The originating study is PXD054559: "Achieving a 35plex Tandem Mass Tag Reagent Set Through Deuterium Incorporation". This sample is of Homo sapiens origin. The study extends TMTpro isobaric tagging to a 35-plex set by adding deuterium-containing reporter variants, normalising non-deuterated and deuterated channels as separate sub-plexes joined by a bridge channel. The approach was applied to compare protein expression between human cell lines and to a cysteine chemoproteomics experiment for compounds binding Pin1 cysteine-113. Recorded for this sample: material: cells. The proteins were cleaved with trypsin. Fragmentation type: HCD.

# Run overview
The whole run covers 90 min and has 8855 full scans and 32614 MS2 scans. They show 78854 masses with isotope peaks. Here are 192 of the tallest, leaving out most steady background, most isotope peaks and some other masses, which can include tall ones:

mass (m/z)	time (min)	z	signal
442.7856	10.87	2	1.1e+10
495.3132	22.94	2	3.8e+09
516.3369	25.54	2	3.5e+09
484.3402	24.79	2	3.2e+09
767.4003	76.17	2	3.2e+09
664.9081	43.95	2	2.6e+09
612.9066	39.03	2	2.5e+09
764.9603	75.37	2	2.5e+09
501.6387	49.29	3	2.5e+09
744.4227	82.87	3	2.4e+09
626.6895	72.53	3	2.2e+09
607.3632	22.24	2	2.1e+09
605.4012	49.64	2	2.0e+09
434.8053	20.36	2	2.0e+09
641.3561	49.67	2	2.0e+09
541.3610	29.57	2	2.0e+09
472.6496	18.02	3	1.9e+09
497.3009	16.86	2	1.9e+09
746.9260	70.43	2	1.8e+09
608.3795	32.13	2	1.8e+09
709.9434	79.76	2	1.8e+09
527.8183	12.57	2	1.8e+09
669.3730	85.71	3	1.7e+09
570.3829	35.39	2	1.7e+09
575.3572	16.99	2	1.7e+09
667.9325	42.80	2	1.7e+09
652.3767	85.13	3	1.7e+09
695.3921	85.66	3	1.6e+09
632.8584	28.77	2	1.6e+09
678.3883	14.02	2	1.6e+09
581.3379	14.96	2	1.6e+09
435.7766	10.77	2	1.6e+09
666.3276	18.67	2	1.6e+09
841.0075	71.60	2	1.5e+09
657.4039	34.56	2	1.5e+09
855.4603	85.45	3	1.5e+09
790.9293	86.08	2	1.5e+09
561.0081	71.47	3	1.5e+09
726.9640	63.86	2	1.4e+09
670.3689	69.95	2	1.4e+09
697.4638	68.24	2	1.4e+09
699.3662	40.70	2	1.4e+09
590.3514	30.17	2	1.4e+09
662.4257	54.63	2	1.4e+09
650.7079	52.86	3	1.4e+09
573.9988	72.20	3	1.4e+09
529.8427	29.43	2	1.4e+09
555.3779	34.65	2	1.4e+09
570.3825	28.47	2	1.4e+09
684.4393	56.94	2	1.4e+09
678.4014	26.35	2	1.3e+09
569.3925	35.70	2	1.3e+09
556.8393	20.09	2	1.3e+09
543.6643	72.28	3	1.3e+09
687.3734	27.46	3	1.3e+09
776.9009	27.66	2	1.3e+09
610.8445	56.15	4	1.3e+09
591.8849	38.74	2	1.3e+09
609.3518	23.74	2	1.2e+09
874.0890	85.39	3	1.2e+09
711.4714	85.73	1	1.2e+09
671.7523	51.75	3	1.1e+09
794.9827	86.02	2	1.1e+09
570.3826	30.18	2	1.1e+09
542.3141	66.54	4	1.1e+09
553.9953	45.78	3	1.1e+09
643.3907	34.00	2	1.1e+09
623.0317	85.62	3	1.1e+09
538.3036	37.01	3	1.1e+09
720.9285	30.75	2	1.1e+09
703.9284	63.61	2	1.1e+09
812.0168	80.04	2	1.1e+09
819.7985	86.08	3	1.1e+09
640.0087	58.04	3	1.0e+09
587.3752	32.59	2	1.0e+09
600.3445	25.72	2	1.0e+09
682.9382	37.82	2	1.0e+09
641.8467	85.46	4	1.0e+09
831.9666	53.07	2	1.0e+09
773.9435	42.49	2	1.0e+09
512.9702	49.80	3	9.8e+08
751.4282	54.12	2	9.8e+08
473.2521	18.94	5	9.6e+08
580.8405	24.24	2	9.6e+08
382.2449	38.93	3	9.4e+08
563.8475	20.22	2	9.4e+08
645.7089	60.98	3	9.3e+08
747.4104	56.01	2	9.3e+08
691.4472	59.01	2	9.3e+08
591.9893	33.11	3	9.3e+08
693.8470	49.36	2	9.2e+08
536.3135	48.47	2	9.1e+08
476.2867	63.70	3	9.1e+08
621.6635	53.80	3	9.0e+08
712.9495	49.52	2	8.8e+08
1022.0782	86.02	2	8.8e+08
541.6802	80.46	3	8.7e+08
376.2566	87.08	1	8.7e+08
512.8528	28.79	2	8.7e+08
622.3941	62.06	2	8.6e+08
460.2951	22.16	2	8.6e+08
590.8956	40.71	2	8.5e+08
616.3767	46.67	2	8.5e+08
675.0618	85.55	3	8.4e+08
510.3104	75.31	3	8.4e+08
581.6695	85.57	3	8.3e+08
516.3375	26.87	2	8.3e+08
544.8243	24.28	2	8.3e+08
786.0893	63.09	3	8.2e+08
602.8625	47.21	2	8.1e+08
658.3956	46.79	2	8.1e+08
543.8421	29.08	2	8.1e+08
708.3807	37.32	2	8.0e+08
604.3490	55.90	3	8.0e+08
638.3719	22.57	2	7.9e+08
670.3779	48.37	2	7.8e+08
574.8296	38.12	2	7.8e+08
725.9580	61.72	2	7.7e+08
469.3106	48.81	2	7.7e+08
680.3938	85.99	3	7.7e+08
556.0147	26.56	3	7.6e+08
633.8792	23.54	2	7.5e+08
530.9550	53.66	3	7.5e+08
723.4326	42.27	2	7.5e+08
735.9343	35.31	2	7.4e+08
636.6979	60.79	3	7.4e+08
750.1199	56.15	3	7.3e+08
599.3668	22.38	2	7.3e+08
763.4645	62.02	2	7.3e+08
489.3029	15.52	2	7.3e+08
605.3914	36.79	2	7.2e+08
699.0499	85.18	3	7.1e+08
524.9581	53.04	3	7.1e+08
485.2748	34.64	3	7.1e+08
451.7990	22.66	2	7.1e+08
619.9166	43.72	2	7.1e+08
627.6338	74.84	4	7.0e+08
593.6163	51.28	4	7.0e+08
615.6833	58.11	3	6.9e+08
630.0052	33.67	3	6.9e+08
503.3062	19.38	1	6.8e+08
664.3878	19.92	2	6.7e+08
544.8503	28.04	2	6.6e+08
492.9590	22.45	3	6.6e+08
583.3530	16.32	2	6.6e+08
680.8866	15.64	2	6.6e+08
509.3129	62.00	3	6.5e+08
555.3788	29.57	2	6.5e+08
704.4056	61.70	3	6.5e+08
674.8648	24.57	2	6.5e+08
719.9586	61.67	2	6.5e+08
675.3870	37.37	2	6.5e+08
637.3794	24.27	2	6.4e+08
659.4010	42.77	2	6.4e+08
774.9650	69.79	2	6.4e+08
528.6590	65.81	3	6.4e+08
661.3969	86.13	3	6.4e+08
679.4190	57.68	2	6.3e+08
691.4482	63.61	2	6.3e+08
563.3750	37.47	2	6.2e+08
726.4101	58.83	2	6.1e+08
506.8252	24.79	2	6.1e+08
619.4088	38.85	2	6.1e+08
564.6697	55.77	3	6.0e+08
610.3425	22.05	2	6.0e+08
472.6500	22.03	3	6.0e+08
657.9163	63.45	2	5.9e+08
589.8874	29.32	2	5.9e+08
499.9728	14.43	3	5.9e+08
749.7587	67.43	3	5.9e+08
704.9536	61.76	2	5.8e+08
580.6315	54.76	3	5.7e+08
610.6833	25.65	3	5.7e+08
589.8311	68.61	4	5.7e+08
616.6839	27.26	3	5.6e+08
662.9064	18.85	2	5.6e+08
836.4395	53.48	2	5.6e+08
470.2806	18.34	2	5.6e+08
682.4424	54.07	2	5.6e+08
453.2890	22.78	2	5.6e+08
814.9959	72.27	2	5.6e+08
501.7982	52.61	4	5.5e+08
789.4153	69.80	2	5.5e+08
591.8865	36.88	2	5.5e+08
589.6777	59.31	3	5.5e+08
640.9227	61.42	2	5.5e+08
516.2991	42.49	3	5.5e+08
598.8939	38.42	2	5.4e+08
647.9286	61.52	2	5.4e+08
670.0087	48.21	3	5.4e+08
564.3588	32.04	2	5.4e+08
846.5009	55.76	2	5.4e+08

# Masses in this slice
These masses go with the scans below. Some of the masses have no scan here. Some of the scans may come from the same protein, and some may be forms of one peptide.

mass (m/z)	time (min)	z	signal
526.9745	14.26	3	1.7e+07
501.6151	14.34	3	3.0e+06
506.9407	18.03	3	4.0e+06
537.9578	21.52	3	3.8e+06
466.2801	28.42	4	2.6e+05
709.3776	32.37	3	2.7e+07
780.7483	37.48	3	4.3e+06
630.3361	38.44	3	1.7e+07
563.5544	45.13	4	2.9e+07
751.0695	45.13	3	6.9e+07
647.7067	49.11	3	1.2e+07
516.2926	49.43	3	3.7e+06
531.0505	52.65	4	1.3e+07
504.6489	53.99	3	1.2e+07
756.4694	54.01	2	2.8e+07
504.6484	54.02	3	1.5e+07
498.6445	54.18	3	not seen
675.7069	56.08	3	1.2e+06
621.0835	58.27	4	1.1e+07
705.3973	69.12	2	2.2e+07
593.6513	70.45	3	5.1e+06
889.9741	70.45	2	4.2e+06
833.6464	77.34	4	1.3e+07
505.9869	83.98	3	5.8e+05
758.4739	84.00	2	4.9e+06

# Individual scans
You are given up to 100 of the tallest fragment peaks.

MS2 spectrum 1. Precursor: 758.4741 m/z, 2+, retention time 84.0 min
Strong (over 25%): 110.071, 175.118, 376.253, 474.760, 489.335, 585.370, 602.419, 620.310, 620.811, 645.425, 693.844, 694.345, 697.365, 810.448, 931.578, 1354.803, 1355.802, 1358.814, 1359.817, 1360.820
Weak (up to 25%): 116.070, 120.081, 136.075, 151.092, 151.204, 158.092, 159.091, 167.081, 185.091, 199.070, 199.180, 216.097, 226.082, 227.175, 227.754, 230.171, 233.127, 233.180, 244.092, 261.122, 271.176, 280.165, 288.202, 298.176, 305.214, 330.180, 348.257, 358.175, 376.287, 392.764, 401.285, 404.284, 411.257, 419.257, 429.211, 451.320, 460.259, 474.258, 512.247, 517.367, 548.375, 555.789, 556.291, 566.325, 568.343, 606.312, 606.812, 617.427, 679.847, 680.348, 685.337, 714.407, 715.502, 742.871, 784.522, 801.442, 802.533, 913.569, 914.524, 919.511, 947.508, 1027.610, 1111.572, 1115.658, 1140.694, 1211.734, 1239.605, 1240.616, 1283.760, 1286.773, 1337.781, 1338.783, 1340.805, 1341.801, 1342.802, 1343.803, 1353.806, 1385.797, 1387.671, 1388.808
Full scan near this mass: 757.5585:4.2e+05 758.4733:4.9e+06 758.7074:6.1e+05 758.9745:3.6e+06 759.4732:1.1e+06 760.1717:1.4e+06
Peptide: (tmtpro)-ALLLSEPSLLR
How sure: 99%
Protein: Fanconi anemia core complex-associated protein 24 (FAAP24, Q9BTP7)
Fragment ions:
ion	m/z
y1-NH3	158.092
y1	175.118
y2-NH3	271.176
internal-PSL-H2O	280.165
y2	288.202
internal-PSL	298.176
intact tag	305.214
a1	348.257
b1	376.253
y3	401.285
internal-PSLL	411.257
b2	489.335
y5-NH3	568.343
y5	585.370
b3	602.419
y6	714.407
b4	715.502
b5-H2O	784.522
y7	801.442
b5	802.533
b6-H2O	913.569
y8	914.524
b6	931.578
y9	1027.610
b8	1115.658
y10	1140.694

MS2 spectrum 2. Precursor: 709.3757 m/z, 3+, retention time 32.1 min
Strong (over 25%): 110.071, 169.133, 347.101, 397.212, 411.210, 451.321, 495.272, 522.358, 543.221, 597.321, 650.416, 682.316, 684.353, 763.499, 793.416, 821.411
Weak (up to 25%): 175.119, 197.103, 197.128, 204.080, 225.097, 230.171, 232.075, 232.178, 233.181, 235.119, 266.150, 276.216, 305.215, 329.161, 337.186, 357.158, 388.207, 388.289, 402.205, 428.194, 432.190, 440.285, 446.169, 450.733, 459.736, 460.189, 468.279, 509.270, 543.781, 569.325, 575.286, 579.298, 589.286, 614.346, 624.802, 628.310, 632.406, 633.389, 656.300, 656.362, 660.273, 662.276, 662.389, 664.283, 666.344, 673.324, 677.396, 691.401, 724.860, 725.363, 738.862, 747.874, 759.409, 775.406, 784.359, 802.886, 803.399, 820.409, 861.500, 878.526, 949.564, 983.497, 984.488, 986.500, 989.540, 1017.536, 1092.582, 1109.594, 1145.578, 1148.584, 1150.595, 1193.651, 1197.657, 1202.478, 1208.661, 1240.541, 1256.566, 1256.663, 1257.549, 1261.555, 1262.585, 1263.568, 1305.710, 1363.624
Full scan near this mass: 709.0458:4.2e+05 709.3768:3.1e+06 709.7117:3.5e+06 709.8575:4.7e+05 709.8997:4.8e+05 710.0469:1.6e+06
Peptide: (tmtpro)-YESHPVC(cam)ADLQAK(tmtpro)
How sure: 99%
Protein: MICOS complex subunit MIC19 (CHCHD3, Q9NX63)
Fragment ions:
ion	m/z
imm. H	110.071
internal-PV-CO	169.133
internal-SH-CO	197.103
internal-PV	197.128
internal-C(cam)A-CO	204.080
internal-SH	225.097
internal-C(cam)A	232.075
internal-HP	235.119
intact tag	305.215
internal-C(cam)AD	347.101
internal-PVC(cam)	357.158
b4-H2O 2+	402.205
b4 2+	411.210
internal-PVC(cam)A	428.194
a1	440.285
internal-VC(cam)AD	446.169
b5-H2O 2+	450.733
y1	451.321
b5 2+	459.736
internal-C(cam)ADL	460.189
b1	468.279
b6 2+	509.270
y2	522.358
internal-PVC(cam)AD	543.221
a2	569.325
b7 2+	589.286
b2	597.321
b8 2+	624.802
y3-H2O	632.406
y3-NH3	633.389
y3	650.416
a3	656.362
b3-H2O	666.344
b9 2+	682.316
b3	684.353
b10 2+	738.862
y4	763.499
a4	793.416
b11 2+	802.886
b4-H2O	803.399
b4	821.411
y5-NH3	861.500
y5	878.526
y6	949.564
a6	989.540
b6	1017.536
y7	1109.594
y8	1208.661
y9	1305.710
b9	1363.624

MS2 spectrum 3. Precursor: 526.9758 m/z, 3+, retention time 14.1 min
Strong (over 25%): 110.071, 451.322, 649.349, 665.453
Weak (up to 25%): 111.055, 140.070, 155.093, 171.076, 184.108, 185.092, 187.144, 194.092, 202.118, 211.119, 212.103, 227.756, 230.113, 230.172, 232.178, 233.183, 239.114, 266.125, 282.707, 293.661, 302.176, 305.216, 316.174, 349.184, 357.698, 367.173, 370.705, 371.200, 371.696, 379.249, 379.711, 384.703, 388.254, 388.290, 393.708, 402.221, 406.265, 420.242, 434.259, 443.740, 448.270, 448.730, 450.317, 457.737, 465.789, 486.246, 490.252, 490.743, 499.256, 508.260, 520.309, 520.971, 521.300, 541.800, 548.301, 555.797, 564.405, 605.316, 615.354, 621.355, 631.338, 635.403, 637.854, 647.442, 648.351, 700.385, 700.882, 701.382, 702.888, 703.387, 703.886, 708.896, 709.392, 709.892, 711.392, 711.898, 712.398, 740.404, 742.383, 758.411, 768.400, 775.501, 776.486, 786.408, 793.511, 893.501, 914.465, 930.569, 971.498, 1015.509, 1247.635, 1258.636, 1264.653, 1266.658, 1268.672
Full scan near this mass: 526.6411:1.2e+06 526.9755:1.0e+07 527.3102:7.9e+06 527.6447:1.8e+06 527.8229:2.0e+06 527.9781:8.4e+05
Peptide: (tmtpro)-ENTHQTLK(tmtpro)
How sure: 99%
Protein: MICOS complex subunit MIC19 (CHCHD3, Q9NX63)
Fragment ions:
ion	m/z
imm. H	110.071
internal-QT-CO	202.118
internal-TH-CO	211.119
internal-QT-H2O	212.103
internal-QT	230.113
internal-TH	239.114
internal-HQ	266.125
y2 2+	282.707
intact tag	305.216
internal-THQ	367.173
b4-H2O 2+	384.703
y4-H2O 2+	388.254
b4 2+	393.708
a1	406.265
b1	434.259
b5-H2O 2+	448.730
y1	451.322
b5 2+	457.737
y5 2+	465.789
b6-H2O 2+	499.256
b6 2+	508.260
a2	520.309
precursor-H2O 3+	520.971
precursor-NH3 3+	521.300
b2	548.301
b7-H2O 2+	555.797
y2	564.405
a3	621.355
b3-H2O	631.338
y3-H2O	647.442
b3	649.349
y3	665.453
a4	758.411
b4-H2O	768.400
y4-H2O	775.501
y4-NH3	776.486
b4	786.408
y4	793.511
b5	914.465
y5	930.569
b6	1015.509

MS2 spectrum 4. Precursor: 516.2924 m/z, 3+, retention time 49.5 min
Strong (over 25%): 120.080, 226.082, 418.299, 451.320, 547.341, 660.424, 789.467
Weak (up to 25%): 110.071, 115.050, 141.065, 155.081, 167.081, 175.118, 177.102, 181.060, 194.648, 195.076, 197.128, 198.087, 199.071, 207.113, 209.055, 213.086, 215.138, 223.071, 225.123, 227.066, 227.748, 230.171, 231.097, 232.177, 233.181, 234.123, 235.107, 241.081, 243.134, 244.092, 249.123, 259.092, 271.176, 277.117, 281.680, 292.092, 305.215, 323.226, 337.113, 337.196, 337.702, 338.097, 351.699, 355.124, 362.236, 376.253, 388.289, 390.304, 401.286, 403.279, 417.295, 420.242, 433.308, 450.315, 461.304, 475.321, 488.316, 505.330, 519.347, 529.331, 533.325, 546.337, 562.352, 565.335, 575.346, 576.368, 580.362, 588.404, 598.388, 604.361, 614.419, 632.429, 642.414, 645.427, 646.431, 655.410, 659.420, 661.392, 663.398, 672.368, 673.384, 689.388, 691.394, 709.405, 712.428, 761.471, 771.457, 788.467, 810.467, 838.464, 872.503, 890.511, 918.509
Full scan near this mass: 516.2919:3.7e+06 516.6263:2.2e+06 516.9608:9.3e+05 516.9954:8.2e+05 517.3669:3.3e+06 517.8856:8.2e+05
Peptide: (tmtpro)-DLASFEEK(tmtpro)
How sure: 95%
Protein: Guanine nucleotide exchange factor DBS (MCF2L, O15068)
Fragment ions:
ion	m/z
imm. F	120.080
y2-H2O 2+	281.680
intact tag	305.215
b1	420.242
y1-H2O	433.308
y1	451.320
a2	505.330
b2	533.325
y2-H2O	562.352
a3	576.368
y2	580.362
b3	604.361
a4	663.398
b4-H2O	673.384
b4	691.394
y3	709.405
a5	810.467
b5	838.464

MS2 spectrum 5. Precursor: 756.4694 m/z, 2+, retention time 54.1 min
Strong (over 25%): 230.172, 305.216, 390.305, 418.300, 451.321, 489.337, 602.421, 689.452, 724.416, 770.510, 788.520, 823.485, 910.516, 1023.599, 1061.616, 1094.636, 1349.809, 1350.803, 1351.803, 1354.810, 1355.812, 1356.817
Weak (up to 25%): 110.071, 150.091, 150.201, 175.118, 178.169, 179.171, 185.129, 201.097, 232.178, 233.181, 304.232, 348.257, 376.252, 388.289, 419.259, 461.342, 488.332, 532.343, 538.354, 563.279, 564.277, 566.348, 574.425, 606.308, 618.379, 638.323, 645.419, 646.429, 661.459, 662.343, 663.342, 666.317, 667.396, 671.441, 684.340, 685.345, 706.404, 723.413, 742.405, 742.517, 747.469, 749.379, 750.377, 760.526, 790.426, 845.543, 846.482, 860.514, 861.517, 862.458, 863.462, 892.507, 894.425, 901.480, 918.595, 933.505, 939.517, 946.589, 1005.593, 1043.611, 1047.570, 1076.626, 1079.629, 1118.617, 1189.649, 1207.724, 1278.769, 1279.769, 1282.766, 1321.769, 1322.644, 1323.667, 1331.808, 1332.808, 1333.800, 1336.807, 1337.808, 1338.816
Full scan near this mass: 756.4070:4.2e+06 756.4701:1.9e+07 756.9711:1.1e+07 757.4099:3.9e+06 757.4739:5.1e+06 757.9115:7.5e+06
Peptide: (tmtpro)-LALSVGTDK(tmtpro)
How sure: 99%
Protein: p21-activated protein kinase-interacting protein 1 (PAK1IP1, Q9NWT1)
Fragment ions:
ion	m/z
internal-AL	185.129
intact tag	305.216
a1	390.305
b1	418.300
y1	451.321
a2	461.342
b2	489.337
y2	566.348
a3	574.425
b3	602.421
a4	661.459
y3	667.396
b4-H2O	671.441
b4	689.452
y4-H2O	706.404
y4	724.416
precursor-H2O 2+	747.469
a5	760.526
b5-H2O	770.510
b5	788.520
y5	823.485
b6	845.543
y6-H2O	892.507
y6	910.516
a7	918.595
b7	946.589
y7-H2O	1005.593
y7	1023.599
b8-H2O	1043.611
b8	1061.616
y8-H2O	1076.626
y8	1094.636

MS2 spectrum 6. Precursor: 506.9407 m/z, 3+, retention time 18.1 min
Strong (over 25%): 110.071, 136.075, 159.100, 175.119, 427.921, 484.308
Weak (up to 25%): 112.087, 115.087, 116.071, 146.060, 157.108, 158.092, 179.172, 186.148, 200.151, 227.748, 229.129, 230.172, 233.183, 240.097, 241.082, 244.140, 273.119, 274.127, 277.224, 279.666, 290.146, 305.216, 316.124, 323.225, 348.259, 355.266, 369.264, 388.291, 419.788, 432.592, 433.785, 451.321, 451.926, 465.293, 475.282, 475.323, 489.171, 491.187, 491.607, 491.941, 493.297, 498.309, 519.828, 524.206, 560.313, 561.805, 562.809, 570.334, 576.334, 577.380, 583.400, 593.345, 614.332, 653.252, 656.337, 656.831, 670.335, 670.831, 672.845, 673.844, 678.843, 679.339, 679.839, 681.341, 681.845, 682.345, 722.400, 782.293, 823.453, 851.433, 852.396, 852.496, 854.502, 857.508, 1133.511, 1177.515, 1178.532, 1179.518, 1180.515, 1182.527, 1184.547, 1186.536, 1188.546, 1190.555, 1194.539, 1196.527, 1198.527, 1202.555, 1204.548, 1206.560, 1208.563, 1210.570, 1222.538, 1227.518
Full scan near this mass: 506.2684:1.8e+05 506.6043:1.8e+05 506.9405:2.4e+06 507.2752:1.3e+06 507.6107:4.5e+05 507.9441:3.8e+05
Peptide: (tmtpro)-K(tmtpro)EEDPDR plus a sodium ion in place of a proton (+21.982 Da), site not determined
How sure: 85%
Other possibilities: (tmtpro)-K(tmtpro)SGNSM(ox)DR, probability 5%
Different peptides fit this precursor.
Protein: Mediator of RNA polymerase II transcription subunit 19 (MED19, A0JLT2)
Fragment ions for the first candidate:
ion	m/z
imm. R-NH3	112.087
y1-H2O	157.108
y1-NH3	158.092
y1	175.119
y2-NH3	273.119
y2	290.146
intact tag	305.216
b1 2+	369.264
b2 2+	433.785
b3 2+	498.309
y4	524.206
y5	653.252
b6 2+	672.845
y6	782.293

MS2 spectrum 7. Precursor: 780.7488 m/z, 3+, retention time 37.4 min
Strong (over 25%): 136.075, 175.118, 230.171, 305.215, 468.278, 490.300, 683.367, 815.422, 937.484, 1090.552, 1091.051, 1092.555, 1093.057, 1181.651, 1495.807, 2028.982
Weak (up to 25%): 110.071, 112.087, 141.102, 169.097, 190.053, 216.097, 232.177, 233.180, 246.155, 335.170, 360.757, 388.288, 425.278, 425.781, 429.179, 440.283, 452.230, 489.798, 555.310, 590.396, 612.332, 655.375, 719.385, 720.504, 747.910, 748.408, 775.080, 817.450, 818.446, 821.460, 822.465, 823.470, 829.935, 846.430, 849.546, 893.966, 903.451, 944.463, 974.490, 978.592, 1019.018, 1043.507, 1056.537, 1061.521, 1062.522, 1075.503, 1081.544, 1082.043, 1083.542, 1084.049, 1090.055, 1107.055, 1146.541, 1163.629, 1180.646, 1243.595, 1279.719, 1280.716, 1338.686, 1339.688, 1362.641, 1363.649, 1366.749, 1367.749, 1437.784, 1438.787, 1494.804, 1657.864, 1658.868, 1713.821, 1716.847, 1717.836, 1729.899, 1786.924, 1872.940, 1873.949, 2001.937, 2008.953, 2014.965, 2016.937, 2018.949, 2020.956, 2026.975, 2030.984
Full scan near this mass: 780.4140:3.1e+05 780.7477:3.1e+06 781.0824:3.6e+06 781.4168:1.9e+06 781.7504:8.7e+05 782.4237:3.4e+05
Peptide: (tmtpro)-YSGAYGASVSDEELK(tmtpro)R
How sure: 99%
Protein: MICOS complex subunit MIC19 (CHCHD3, Q9NX63)
Fragment ions:
ion	m/z
imm. R-NH3	112.087
imm. Y	136.075
y1	175.118
internal-SGA	216.097
intact tag	305.215
y3 2+	360.757
y4 2+	425.278
a1	440.283
b1	468.278
y5 2+	489.798
y5 2+ M+1	490.300
b2	555.310
y2-NH3	590.396
b3	612.332
a4	655.375
b4	683.367
y3	720.504
y11 2+	747.910
y11 2+ M+1	748.408
precursor-NH3 3+	775.080
b5	846.430
y4	849.546
b6	903.451
b7	974.490
y5	978.592
b8-H2O	1043.507
b8	1061.521
b8 M+1	1062.522
y7-NH3	1163.629
y7	1180.646
y7 M+1	1181.651
y8	1279.719
y8 M+1	1280.716
b11	1362.641
b11 M+1	1363.649
y9	1366.749
y9 M+1	1367.749
y10	1437.784
y11	1494.804
y12	1657.864

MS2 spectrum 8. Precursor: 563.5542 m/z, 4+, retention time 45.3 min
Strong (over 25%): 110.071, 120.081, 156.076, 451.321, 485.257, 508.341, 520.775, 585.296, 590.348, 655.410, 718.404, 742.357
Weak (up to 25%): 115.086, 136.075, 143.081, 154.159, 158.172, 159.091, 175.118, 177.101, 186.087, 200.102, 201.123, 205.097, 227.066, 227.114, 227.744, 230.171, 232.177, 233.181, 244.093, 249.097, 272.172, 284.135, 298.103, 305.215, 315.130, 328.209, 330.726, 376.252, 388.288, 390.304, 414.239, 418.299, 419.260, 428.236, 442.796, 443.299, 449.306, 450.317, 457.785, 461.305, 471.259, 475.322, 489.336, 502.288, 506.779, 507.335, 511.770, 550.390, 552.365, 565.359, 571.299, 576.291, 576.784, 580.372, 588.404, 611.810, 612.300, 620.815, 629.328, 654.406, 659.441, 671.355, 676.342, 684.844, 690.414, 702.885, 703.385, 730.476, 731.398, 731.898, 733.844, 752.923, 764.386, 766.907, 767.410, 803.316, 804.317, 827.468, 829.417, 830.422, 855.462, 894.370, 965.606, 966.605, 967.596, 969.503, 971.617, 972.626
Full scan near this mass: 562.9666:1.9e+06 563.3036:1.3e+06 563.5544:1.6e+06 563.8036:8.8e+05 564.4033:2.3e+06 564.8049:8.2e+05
Peptide: (tmtpro)-AVDQHNAEAQDIFGK(tmtpro)
How sure: 99%
Protein: Kinesin-like protein KIF11 (KIF11, P52732)
Fragment ions:
ion	m/z
imm. H	110.071
imm. F	120.081
internal-FG-CO	177.101
internal-NA	186.087
internal-AQ	200.102
internal-FG	205.097
internal-DQ	244.093
intact tag	305.215
internal-NAE	315.130
y3 2+	328.209
b1	376.252
b5 2+	428.236
y1	451.321
b2	475.322
b6 2+	485.257
y2	508.341
b7-H2O 2+	511.770
b7 2+	520.775
b8-H2O 2+	576.291
b8-NH3 2+	576.784
b8 2+	585.296
b3	590.348
b9-H2O 2+	611.810
b9-NH3 2+	612.300
b9 2+	620.815
y3	655.410
b10 2+	684.844
a4	690.414
b4	718.404
b11-NH3 2+	733.844
b11 2+	742.357
y11 2+	767.410
a5	827.468
b5	855.462
b6	969.503

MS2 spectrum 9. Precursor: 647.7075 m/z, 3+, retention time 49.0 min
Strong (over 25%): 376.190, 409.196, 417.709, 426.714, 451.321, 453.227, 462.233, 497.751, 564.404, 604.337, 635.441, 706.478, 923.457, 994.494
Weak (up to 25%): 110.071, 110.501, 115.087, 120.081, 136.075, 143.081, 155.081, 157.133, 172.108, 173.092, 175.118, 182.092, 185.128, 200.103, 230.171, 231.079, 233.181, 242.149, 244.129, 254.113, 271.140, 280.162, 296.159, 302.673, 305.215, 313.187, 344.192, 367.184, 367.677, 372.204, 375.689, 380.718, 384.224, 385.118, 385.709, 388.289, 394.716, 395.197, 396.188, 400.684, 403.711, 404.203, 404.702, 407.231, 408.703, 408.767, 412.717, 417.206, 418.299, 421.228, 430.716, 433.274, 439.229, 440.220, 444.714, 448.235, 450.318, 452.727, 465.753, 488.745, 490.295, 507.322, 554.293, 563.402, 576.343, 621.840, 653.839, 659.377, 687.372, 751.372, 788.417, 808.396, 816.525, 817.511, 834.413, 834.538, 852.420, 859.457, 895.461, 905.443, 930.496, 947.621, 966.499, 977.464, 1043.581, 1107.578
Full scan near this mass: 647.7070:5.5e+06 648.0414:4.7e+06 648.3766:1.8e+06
Peptide: (tmtpro)-QGNM(ox)TAALQAALK(tmtpro)
How sure: 99%
Protein: Actin-related protein 2/3 complex subunit 5 (ARPC5, O15511)
Fragment ions:
ion	m/z
internal-TAA	244.129
internal-QAA	271.140
intact tag	305.215
internal-ALQ	313.187
internal-AALQ	384.224
b1	433.274
y1	451.321
b2	490.295
y2	564.404
a3	576.343
b3	604.337
y3	635.441
b4-CH4SO	687.372
y4	706.478
b4	751.372
b5-CH4SO	788.417
y5-NH3	817.511
b5-H2O	834.413
y5	834.538
b5	852.420
b6-CH4SO	859.457
a6	895.461
b6-H2O	905.443
b6	923.457
b7-CH4SO	930.496
y6	947.621
a7	966.499
b7-NH3	977.464
b7	994.494
b8-CH4SO	1043.581
b8	1107.578

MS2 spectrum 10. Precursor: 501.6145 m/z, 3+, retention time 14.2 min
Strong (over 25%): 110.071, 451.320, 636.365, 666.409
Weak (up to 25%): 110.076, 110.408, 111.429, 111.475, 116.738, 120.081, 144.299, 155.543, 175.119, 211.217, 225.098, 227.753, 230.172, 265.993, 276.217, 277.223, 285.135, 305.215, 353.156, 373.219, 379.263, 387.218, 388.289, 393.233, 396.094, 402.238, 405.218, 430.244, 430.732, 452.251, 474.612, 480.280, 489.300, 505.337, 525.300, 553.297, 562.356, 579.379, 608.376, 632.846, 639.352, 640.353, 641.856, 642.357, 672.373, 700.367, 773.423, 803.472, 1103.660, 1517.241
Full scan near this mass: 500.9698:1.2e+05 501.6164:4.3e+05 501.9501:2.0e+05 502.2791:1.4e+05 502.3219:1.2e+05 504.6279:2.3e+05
Peptide: (tmtpro)-M(ox)TFHSQK(tmtpro)
How sure: 99%
Protein: Kinesin-like protein KIF11 (KIF11, P52732)
Fragment ions:
ion	m/z
imm. H	110.071
imm. F	120.081
internal-HS	225.098
internal-FH	285.135
intact tag	305.215
internal-HSQ	353.156
y4-H2O 2+	393.233
y4 2+	402.238
y1	451.320
b1	452.251
precursor-CH4SO 3+	480.280
b2-CH4SO	489.300
a2	525.300
b2	553.297
y2-NH3	562.356
y2	579.379
b3-CH4SO	636.365
y3	666.409
a3	672.373
b3	700.367
b4-CH4SO	773.423
y4	803.472

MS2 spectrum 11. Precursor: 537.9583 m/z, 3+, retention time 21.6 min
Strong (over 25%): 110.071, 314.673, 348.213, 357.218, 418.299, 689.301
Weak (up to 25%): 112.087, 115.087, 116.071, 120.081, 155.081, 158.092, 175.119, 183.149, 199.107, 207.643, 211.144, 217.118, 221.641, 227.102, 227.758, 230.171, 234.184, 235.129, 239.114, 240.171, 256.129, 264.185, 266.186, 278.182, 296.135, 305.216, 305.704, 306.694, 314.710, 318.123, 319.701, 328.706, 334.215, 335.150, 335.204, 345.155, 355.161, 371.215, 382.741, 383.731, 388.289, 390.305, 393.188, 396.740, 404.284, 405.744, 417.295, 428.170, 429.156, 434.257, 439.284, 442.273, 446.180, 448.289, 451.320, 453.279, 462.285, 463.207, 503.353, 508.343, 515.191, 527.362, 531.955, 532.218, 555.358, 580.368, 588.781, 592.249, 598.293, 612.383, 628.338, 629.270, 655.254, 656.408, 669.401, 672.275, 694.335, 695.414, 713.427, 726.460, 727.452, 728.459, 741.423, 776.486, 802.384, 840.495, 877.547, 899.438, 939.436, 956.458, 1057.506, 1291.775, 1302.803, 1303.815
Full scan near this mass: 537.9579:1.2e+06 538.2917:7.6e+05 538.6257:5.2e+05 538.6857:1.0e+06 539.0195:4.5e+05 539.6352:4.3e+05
Peptide: (tmtpro)-LHTGPLPEQC(cam)R
How sure: 99%
Protein: Mediator of RNA polymerase II transcription subunit 19 (MED19, A0JLT2)
Fragment ions:
ion	m/z
imm. H	110.071
imm. R-NH3	112.087
internal-GP	155.081
y1-NH3	158.092
y1	175.119
internal-PL-CO	183.149
internal-PE-CO	199.107
internal-PL	211.144
internal-PE	227.102
internal-HT	239.114
internal-TGP	256.129
b2 2+	278.182
internal-HTG	296.135
intact tag	305.216
y2-NH3	318.123
b3-H2O 2+	319.701
b3 2+	328.706
y2	335.150
y5 2+	345.155
b4-H2O 2+	348.213
internal-PEQ	355.161
b4 2+	357.218
a1	390.305
y6-NH3 2+	393.188
b5-H2O 2+	396.740
b5 2+	405.744
b1	418.299
y3-NH3	446.180
b6-H2O 2+	453.279
b6 2+	462.285
y3	463.207
internal-PEQC(cam)	515.191
a2	527.362
precursor-H2O 3+	531.955
b2	555.358
y10-H2O 2+	588.781
y4	592.249
b3	656.408
y5-NH3	672.275
y5	689.301
b4-H2O	695.414
b4	713.427
y6	802.384
y7	899.438
y8-NH3	939.436
y8	956.458
y9	1057.506

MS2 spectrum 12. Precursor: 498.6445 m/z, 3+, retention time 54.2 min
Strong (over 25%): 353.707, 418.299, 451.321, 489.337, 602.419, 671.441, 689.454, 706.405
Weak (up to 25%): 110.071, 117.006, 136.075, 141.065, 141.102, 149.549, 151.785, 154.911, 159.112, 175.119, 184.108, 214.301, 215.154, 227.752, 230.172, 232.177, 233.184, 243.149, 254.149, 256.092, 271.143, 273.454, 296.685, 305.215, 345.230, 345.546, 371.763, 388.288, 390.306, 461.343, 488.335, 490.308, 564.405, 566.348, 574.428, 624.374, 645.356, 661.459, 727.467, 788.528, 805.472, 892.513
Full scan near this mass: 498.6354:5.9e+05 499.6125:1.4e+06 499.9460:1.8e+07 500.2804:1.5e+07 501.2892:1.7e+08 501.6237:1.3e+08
Compared with scan 5, the neutral mass is about 18.01 Da lighter. Shared peaks include that scan's b1, b2, b3, b4, b5, y1 and y2. Moved by the same mass: scan 5's y4 to 706.405, y5 to 805.472, y6 to 892.513.
Peptide: (tmtpro)-LALSVGT(-h2o)DK(tmtpro)
How sure: 85%
Protein: p21-activated protein kinase-interacting protein 1 (PAK1IP1, Q9NWT1)
Fragment ions:
ion	m/z
internal-GT(-h2o)	141.065
internal-GT(-h2o)D	256.092
intact tag	305.215
y4 2+	353.707
a1	390.306
b1	418.299
y1	451.321
a2	461.343
b2	489.337
y2	566.348
a3	574.428
b3	602.419
a4	661.459
b4-H2O	671.441
b4	689.454
y4	706.405
b5	788.528
y5	805.472
y6	892.513

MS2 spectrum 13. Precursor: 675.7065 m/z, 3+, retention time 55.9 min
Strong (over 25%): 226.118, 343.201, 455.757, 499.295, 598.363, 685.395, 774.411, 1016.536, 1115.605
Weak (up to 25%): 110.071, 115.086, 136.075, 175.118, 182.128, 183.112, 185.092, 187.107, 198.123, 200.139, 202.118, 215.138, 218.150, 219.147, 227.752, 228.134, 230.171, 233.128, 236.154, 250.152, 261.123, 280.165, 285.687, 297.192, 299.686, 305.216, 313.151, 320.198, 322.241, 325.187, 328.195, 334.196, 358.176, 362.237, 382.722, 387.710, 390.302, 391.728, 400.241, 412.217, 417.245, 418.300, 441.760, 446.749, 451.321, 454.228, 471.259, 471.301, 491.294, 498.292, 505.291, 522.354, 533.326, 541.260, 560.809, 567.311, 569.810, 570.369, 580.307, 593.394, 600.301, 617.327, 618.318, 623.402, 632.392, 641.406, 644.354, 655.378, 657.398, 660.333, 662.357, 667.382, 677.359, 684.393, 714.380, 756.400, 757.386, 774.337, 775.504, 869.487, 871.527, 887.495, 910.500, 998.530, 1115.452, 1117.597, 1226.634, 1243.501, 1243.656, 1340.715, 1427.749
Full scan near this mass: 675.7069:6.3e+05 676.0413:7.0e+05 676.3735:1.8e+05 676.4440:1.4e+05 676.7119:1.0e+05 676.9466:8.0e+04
Peptide: (tmtpro)-GHVSPQVELPPYLER
How sure: 99%
Protein: WD and tetratricopeptide repeats protein 1 (WDTC1, Q8N5D0)
Fragment ions:
ion	m/z
imm. H	110.071
imm. Y	136.075
y1	175.118
internal-SP	185.092
internal-VS	187.107
internal-PQ-CO	198.123
internal-QV-CO	200.139
internal-PQ	226.118
internal-QV	228.134
internal-PY-CO	233.128
b2 2+	250.152
internal-PY	261.123
b3 2+	299.686
intact tag	305.216
internal-SPQ	313.151
internal-PQV	325.187
b4-H2O 2+	334.196
b4 2+	343.201
internal-PPY	358.176
b1	362.237
b5-H2O 2+	382.722
y6 2+	387.710
b5 2+	391.728
internal-VSPQ	412.217
y3	417.245
b6-H2O 2+	446.749
internal-PQVE	454.228
b6 2+	455.757
internal-LPPY	471.259
a2	471.301
b2	499.295
b7 2+	505.291
b8-H2O 2+	560.809
internal-PQVEL	567.311
b8 2+	569.810
a3	570.369
y4	580.307
b3	598.363
internal-PPYLE	600.301
a4	657.398
y5-NH3	660.333
y11-NH3 2+	662.357
b4-H2O	667.382
y5	677.359
b4	685.395
y12 2+	714.380
y6-H2O	756.400
y6-NH3	757.386
y6	774.411
y7-H2O	869.487
y7	887.495
b6	910.500
y8-H2O	998.530
y8	1016.536
y9	1115.605
y10-NH3	1226.634
y10	1243.656
y11	1340.715
y12	1427.749

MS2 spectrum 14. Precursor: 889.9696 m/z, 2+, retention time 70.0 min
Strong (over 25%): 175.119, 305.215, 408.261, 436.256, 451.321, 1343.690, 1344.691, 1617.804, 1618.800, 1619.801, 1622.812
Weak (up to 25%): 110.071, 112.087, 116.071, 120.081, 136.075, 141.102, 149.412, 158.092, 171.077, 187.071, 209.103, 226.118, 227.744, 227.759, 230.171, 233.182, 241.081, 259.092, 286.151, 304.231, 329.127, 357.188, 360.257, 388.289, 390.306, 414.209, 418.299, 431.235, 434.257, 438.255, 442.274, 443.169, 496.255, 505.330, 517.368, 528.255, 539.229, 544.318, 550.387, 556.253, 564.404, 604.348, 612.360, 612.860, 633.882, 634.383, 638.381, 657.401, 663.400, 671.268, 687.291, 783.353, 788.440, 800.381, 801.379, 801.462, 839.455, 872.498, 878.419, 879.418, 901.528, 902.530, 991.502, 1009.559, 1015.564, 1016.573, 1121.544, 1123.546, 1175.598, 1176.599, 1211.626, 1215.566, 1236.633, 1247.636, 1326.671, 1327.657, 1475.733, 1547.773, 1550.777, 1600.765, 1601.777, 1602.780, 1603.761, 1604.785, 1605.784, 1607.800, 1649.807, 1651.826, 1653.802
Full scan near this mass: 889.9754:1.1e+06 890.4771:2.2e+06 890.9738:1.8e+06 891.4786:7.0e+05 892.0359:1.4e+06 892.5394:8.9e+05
Peptide: (tmtpro)-MPAC(cam)NIMLLGAQR
How sure: 99%
Protein: U4/U6 small nuclear ribonucleoprotein Prp31 (PRPF31, Q8WWY3)
Fragment ions:
ion	m/z
imm. R-NH3	112.087
y1-NH3	158.092
y1	175.119
y2-NH3	286.151
intact tag	305.215
internal-PAC(cam)	329.127
y3-NH3	357.188
a1	408.261
y4-NH3	414.209
y4	431.235
b1	436.256
internal-PAC(cam)N	443.169
y5	544.318
internal-PAC(cam)NI	556.253
b3	604.348
y6	657.401
internal-PAC(cam)NIM	687.291
y7	788.440
b5	878.419
b5 M+1	879.418
y8	901.528
b6	991.502
y9	1015.564
y10	1175.598
y12-NH3	1326.671
y12	1343.690

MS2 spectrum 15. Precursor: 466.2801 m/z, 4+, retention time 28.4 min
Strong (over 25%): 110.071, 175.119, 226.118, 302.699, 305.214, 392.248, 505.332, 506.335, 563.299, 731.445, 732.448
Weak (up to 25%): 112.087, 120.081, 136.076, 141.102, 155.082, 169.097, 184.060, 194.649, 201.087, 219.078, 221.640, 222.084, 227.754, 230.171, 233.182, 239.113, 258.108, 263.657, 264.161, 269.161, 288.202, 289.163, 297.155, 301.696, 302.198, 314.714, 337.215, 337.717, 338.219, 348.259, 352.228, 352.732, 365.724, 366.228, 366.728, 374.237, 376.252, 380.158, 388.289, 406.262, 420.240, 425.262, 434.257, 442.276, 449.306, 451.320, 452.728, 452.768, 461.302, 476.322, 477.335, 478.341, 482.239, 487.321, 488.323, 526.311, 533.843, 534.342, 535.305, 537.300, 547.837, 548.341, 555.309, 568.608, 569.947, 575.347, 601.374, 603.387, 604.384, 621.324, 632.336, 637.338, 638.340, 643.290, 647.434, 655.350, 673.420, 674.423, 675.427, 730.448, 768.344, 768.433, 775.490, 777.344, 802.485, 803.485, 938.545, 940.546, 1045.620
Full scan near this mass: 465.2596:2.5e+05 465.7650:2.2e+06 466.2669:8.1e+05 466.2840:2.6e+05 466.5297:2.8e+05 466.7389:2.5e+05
Peptide: (tmtpro)-EEVK(tmtpro)LETHIR
How sure: 99%
Protein: Insulin-like growth factor 2 mRNA-binding protein 1 (IGF2BP1, Q9NZI8)
Fragment ions:
ion	m/z
imm. H	110.071
imm. R-NH3	112.087
y1	175.119
y4 2+	263.657
y2	288.202
intact tag	305.214
a1	406.262
y3	425.262
b1	434.257
y4	526.311
a2	535.305
b4 2+	547.837
b4 2+ M+1	548.341
b2	563.299
b5 2+	604.384
y5-H2O	637.338
y5	655.350
y6	768.433

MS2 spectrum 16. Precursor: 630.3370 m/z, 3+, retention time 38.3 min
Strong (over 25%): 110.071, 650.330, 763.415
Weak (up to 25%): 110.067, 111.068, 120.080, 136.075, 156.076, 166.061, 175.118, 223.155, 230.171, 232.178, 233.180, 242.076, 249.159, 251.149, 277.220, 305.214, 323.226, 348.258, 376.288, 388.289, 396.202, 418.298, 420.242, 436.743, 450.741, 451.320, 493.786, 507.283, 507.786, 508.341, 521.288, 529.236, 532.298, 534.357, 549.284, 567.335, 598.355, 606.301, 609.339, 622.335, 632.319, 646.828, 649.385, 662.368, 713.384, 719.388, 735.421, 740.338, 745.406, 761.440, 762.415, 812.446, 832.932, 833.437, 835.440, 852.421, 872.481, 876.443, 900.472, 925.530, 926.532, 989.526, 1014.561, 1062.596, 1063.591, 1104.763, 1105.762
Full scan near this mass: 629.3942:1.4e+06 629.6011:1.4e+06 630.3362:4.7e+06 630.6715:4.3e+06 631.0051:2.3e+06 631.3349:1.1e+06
Peptide: (tmtpro)-DETIHIYDM(ox)K(tmtpro)
How sure: 99%
Protein: p21-activated protein kinase-interacting protein 1 (PAK1IP1, Q9NWT1)
Fragment ions:
ion	m/z
imm. H	110.071
imm. Y	136.075
internal-IH-CO	223.155
internal-IH	251.149
intact tag	305.214
b1	420.242
b5 2+	450.741
y1	451.320
b6 2+	507.283
b6 2+ M+1	507.786
a2	521.288
internal-HIYD	529.236
y2-CH4SO	534.357
b2	549.284
y2	598.355
a3	622.335
b3-H2O	632.319
y3-CH4SO	649.385
b3	650.330
y3	713.384
a4	735.421
b4-H2O	745.406
b4	763.415
y4-CH4SO	812.446
a5	872.481
y4	876.443
b5	900.472
y5-CH4SO	925.530
y5-CH4SO M+1	926.532
y5	989.526
y6-CH4SO	1062.596

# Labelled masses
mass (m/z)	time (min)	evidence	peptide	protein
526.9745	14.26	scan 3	(tmtpro)-ENTHQTLK(tmtpro)	CHCHD3
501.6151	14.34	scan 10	(tmtpro)-M(ox)TFHSQK(tmtpro)	KIF11
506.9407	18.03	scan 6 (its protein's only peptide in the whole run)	(tmtpro)-K(tmtpro)EEDPDR plus a sodium ion in place of a proton (+21.982 Da), site not determined	MED19 (rests on one peptide)
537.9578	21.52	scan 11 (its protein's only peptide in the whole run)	(tmtpro)-LHTGPLPEQC(cam)R	MED19 (rests on one peptide)
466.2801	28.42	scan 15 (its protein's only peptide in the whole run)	(tmtpro)-EEVK(tmtpro)LETHIR	IGF2BP1 (rests on one peptide)
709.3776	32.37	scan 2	(tmtpro)-YESHPVC(cam)ADLQAK(tmtpro)	CHCHD3
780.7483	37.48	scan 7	(tmtpro)-YSGAYGASVSDEELK(tmtpro)R	CHCHD3
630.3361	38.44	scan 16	(tmtpro)-DETIHIYDM(ox)K(tmtpro)	PAK1IP1
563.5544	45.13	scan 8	(tmtpro)-AVDQHNAEAQDIFGK(tmtpro)	KIF11
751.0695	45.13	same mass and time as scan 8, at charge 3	(tmtpro)-AVDQHNAEAQDIFGK(tmtpro)	KIF11
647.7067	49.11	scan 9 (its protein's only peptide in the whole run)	(tmtpro)-QGNM(ox)TAALQAALK(tmtpro)	ARPC5 (rests on one peptide)
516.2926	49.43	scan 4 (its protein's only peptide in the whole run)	(tmtpro)-DLASFEEK(tmtpro)	MCF2L (rests on one peptide)
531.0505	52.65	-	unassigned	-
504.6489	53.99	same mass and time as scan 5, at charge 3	(tmtpro)-LALSVGTDK(tmtpro)	PAK1IP1
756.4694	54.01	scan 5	(tmtpro)-LALSVGTDK(tmtpro)	PAK1IP1
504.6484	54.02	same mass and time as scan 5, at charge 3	(tmtpro)-LALSVGTDK(tmtpro)	PAK1IP1
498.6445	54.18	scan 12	(tmtpro)-LALSVGT(-h2o)DK(tmtpro)	PAK1IP1
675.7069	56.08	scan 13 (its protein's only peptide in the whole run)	(tmtpro)-GHVSPQVELPPYLER	WDTC1 (rests on one peptide)
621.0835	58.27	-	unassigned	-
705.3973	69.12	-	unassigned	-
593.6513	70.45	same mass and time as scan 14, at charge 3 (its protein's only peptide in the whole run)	(tmtpro)-MPAC(cam)NIMLLGAQR	PRPF31 (rests on one peptide)
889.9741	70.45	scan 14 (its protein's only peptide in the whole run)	(tmtpro)-MPAC(cam)NIMLLGAQR	PRPF31 (rests on one peptide)
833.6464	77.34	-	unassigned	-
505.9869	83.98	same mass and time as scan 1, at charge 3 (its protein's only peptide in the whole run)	(tmtpro)-ALLLSEPSLLR	FAAP24 (rests on one peptide)
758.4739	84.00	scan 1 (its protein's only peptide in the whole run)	(tmtpro)-ALLLSEPSLLR	FAAP24 (rests on one peptide)

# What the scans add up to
- Scans 2, 3 and 7: 3 peptides of MICOS complex subunit MIC19 (CHCHD3, Q9NX63). These scans cover residues 49-64, 177-189 and 196-203 of its 227 residues.
- Scans 5, 12 and 16: 2 peptides of p21-activated protein kinase-interacting protein 1 (PAK1IP1, Q9NWT1). These scans cover residues 61-70 and 137-145 of its 392 residues.
- Scans 6 and 11: 2 peptides of Mediator of RNA polymerase II transcription subunit 19 (MED19, A0JLT2). These scans cover residues 154-164 and 205-211 of its 244 residues.
- Scans 8 and 10: 2 peptides of Kinesin-like protein KIF11 (KIF11, P52732). These scans cover residues 522-536 and 765-771 of its 1056 residues.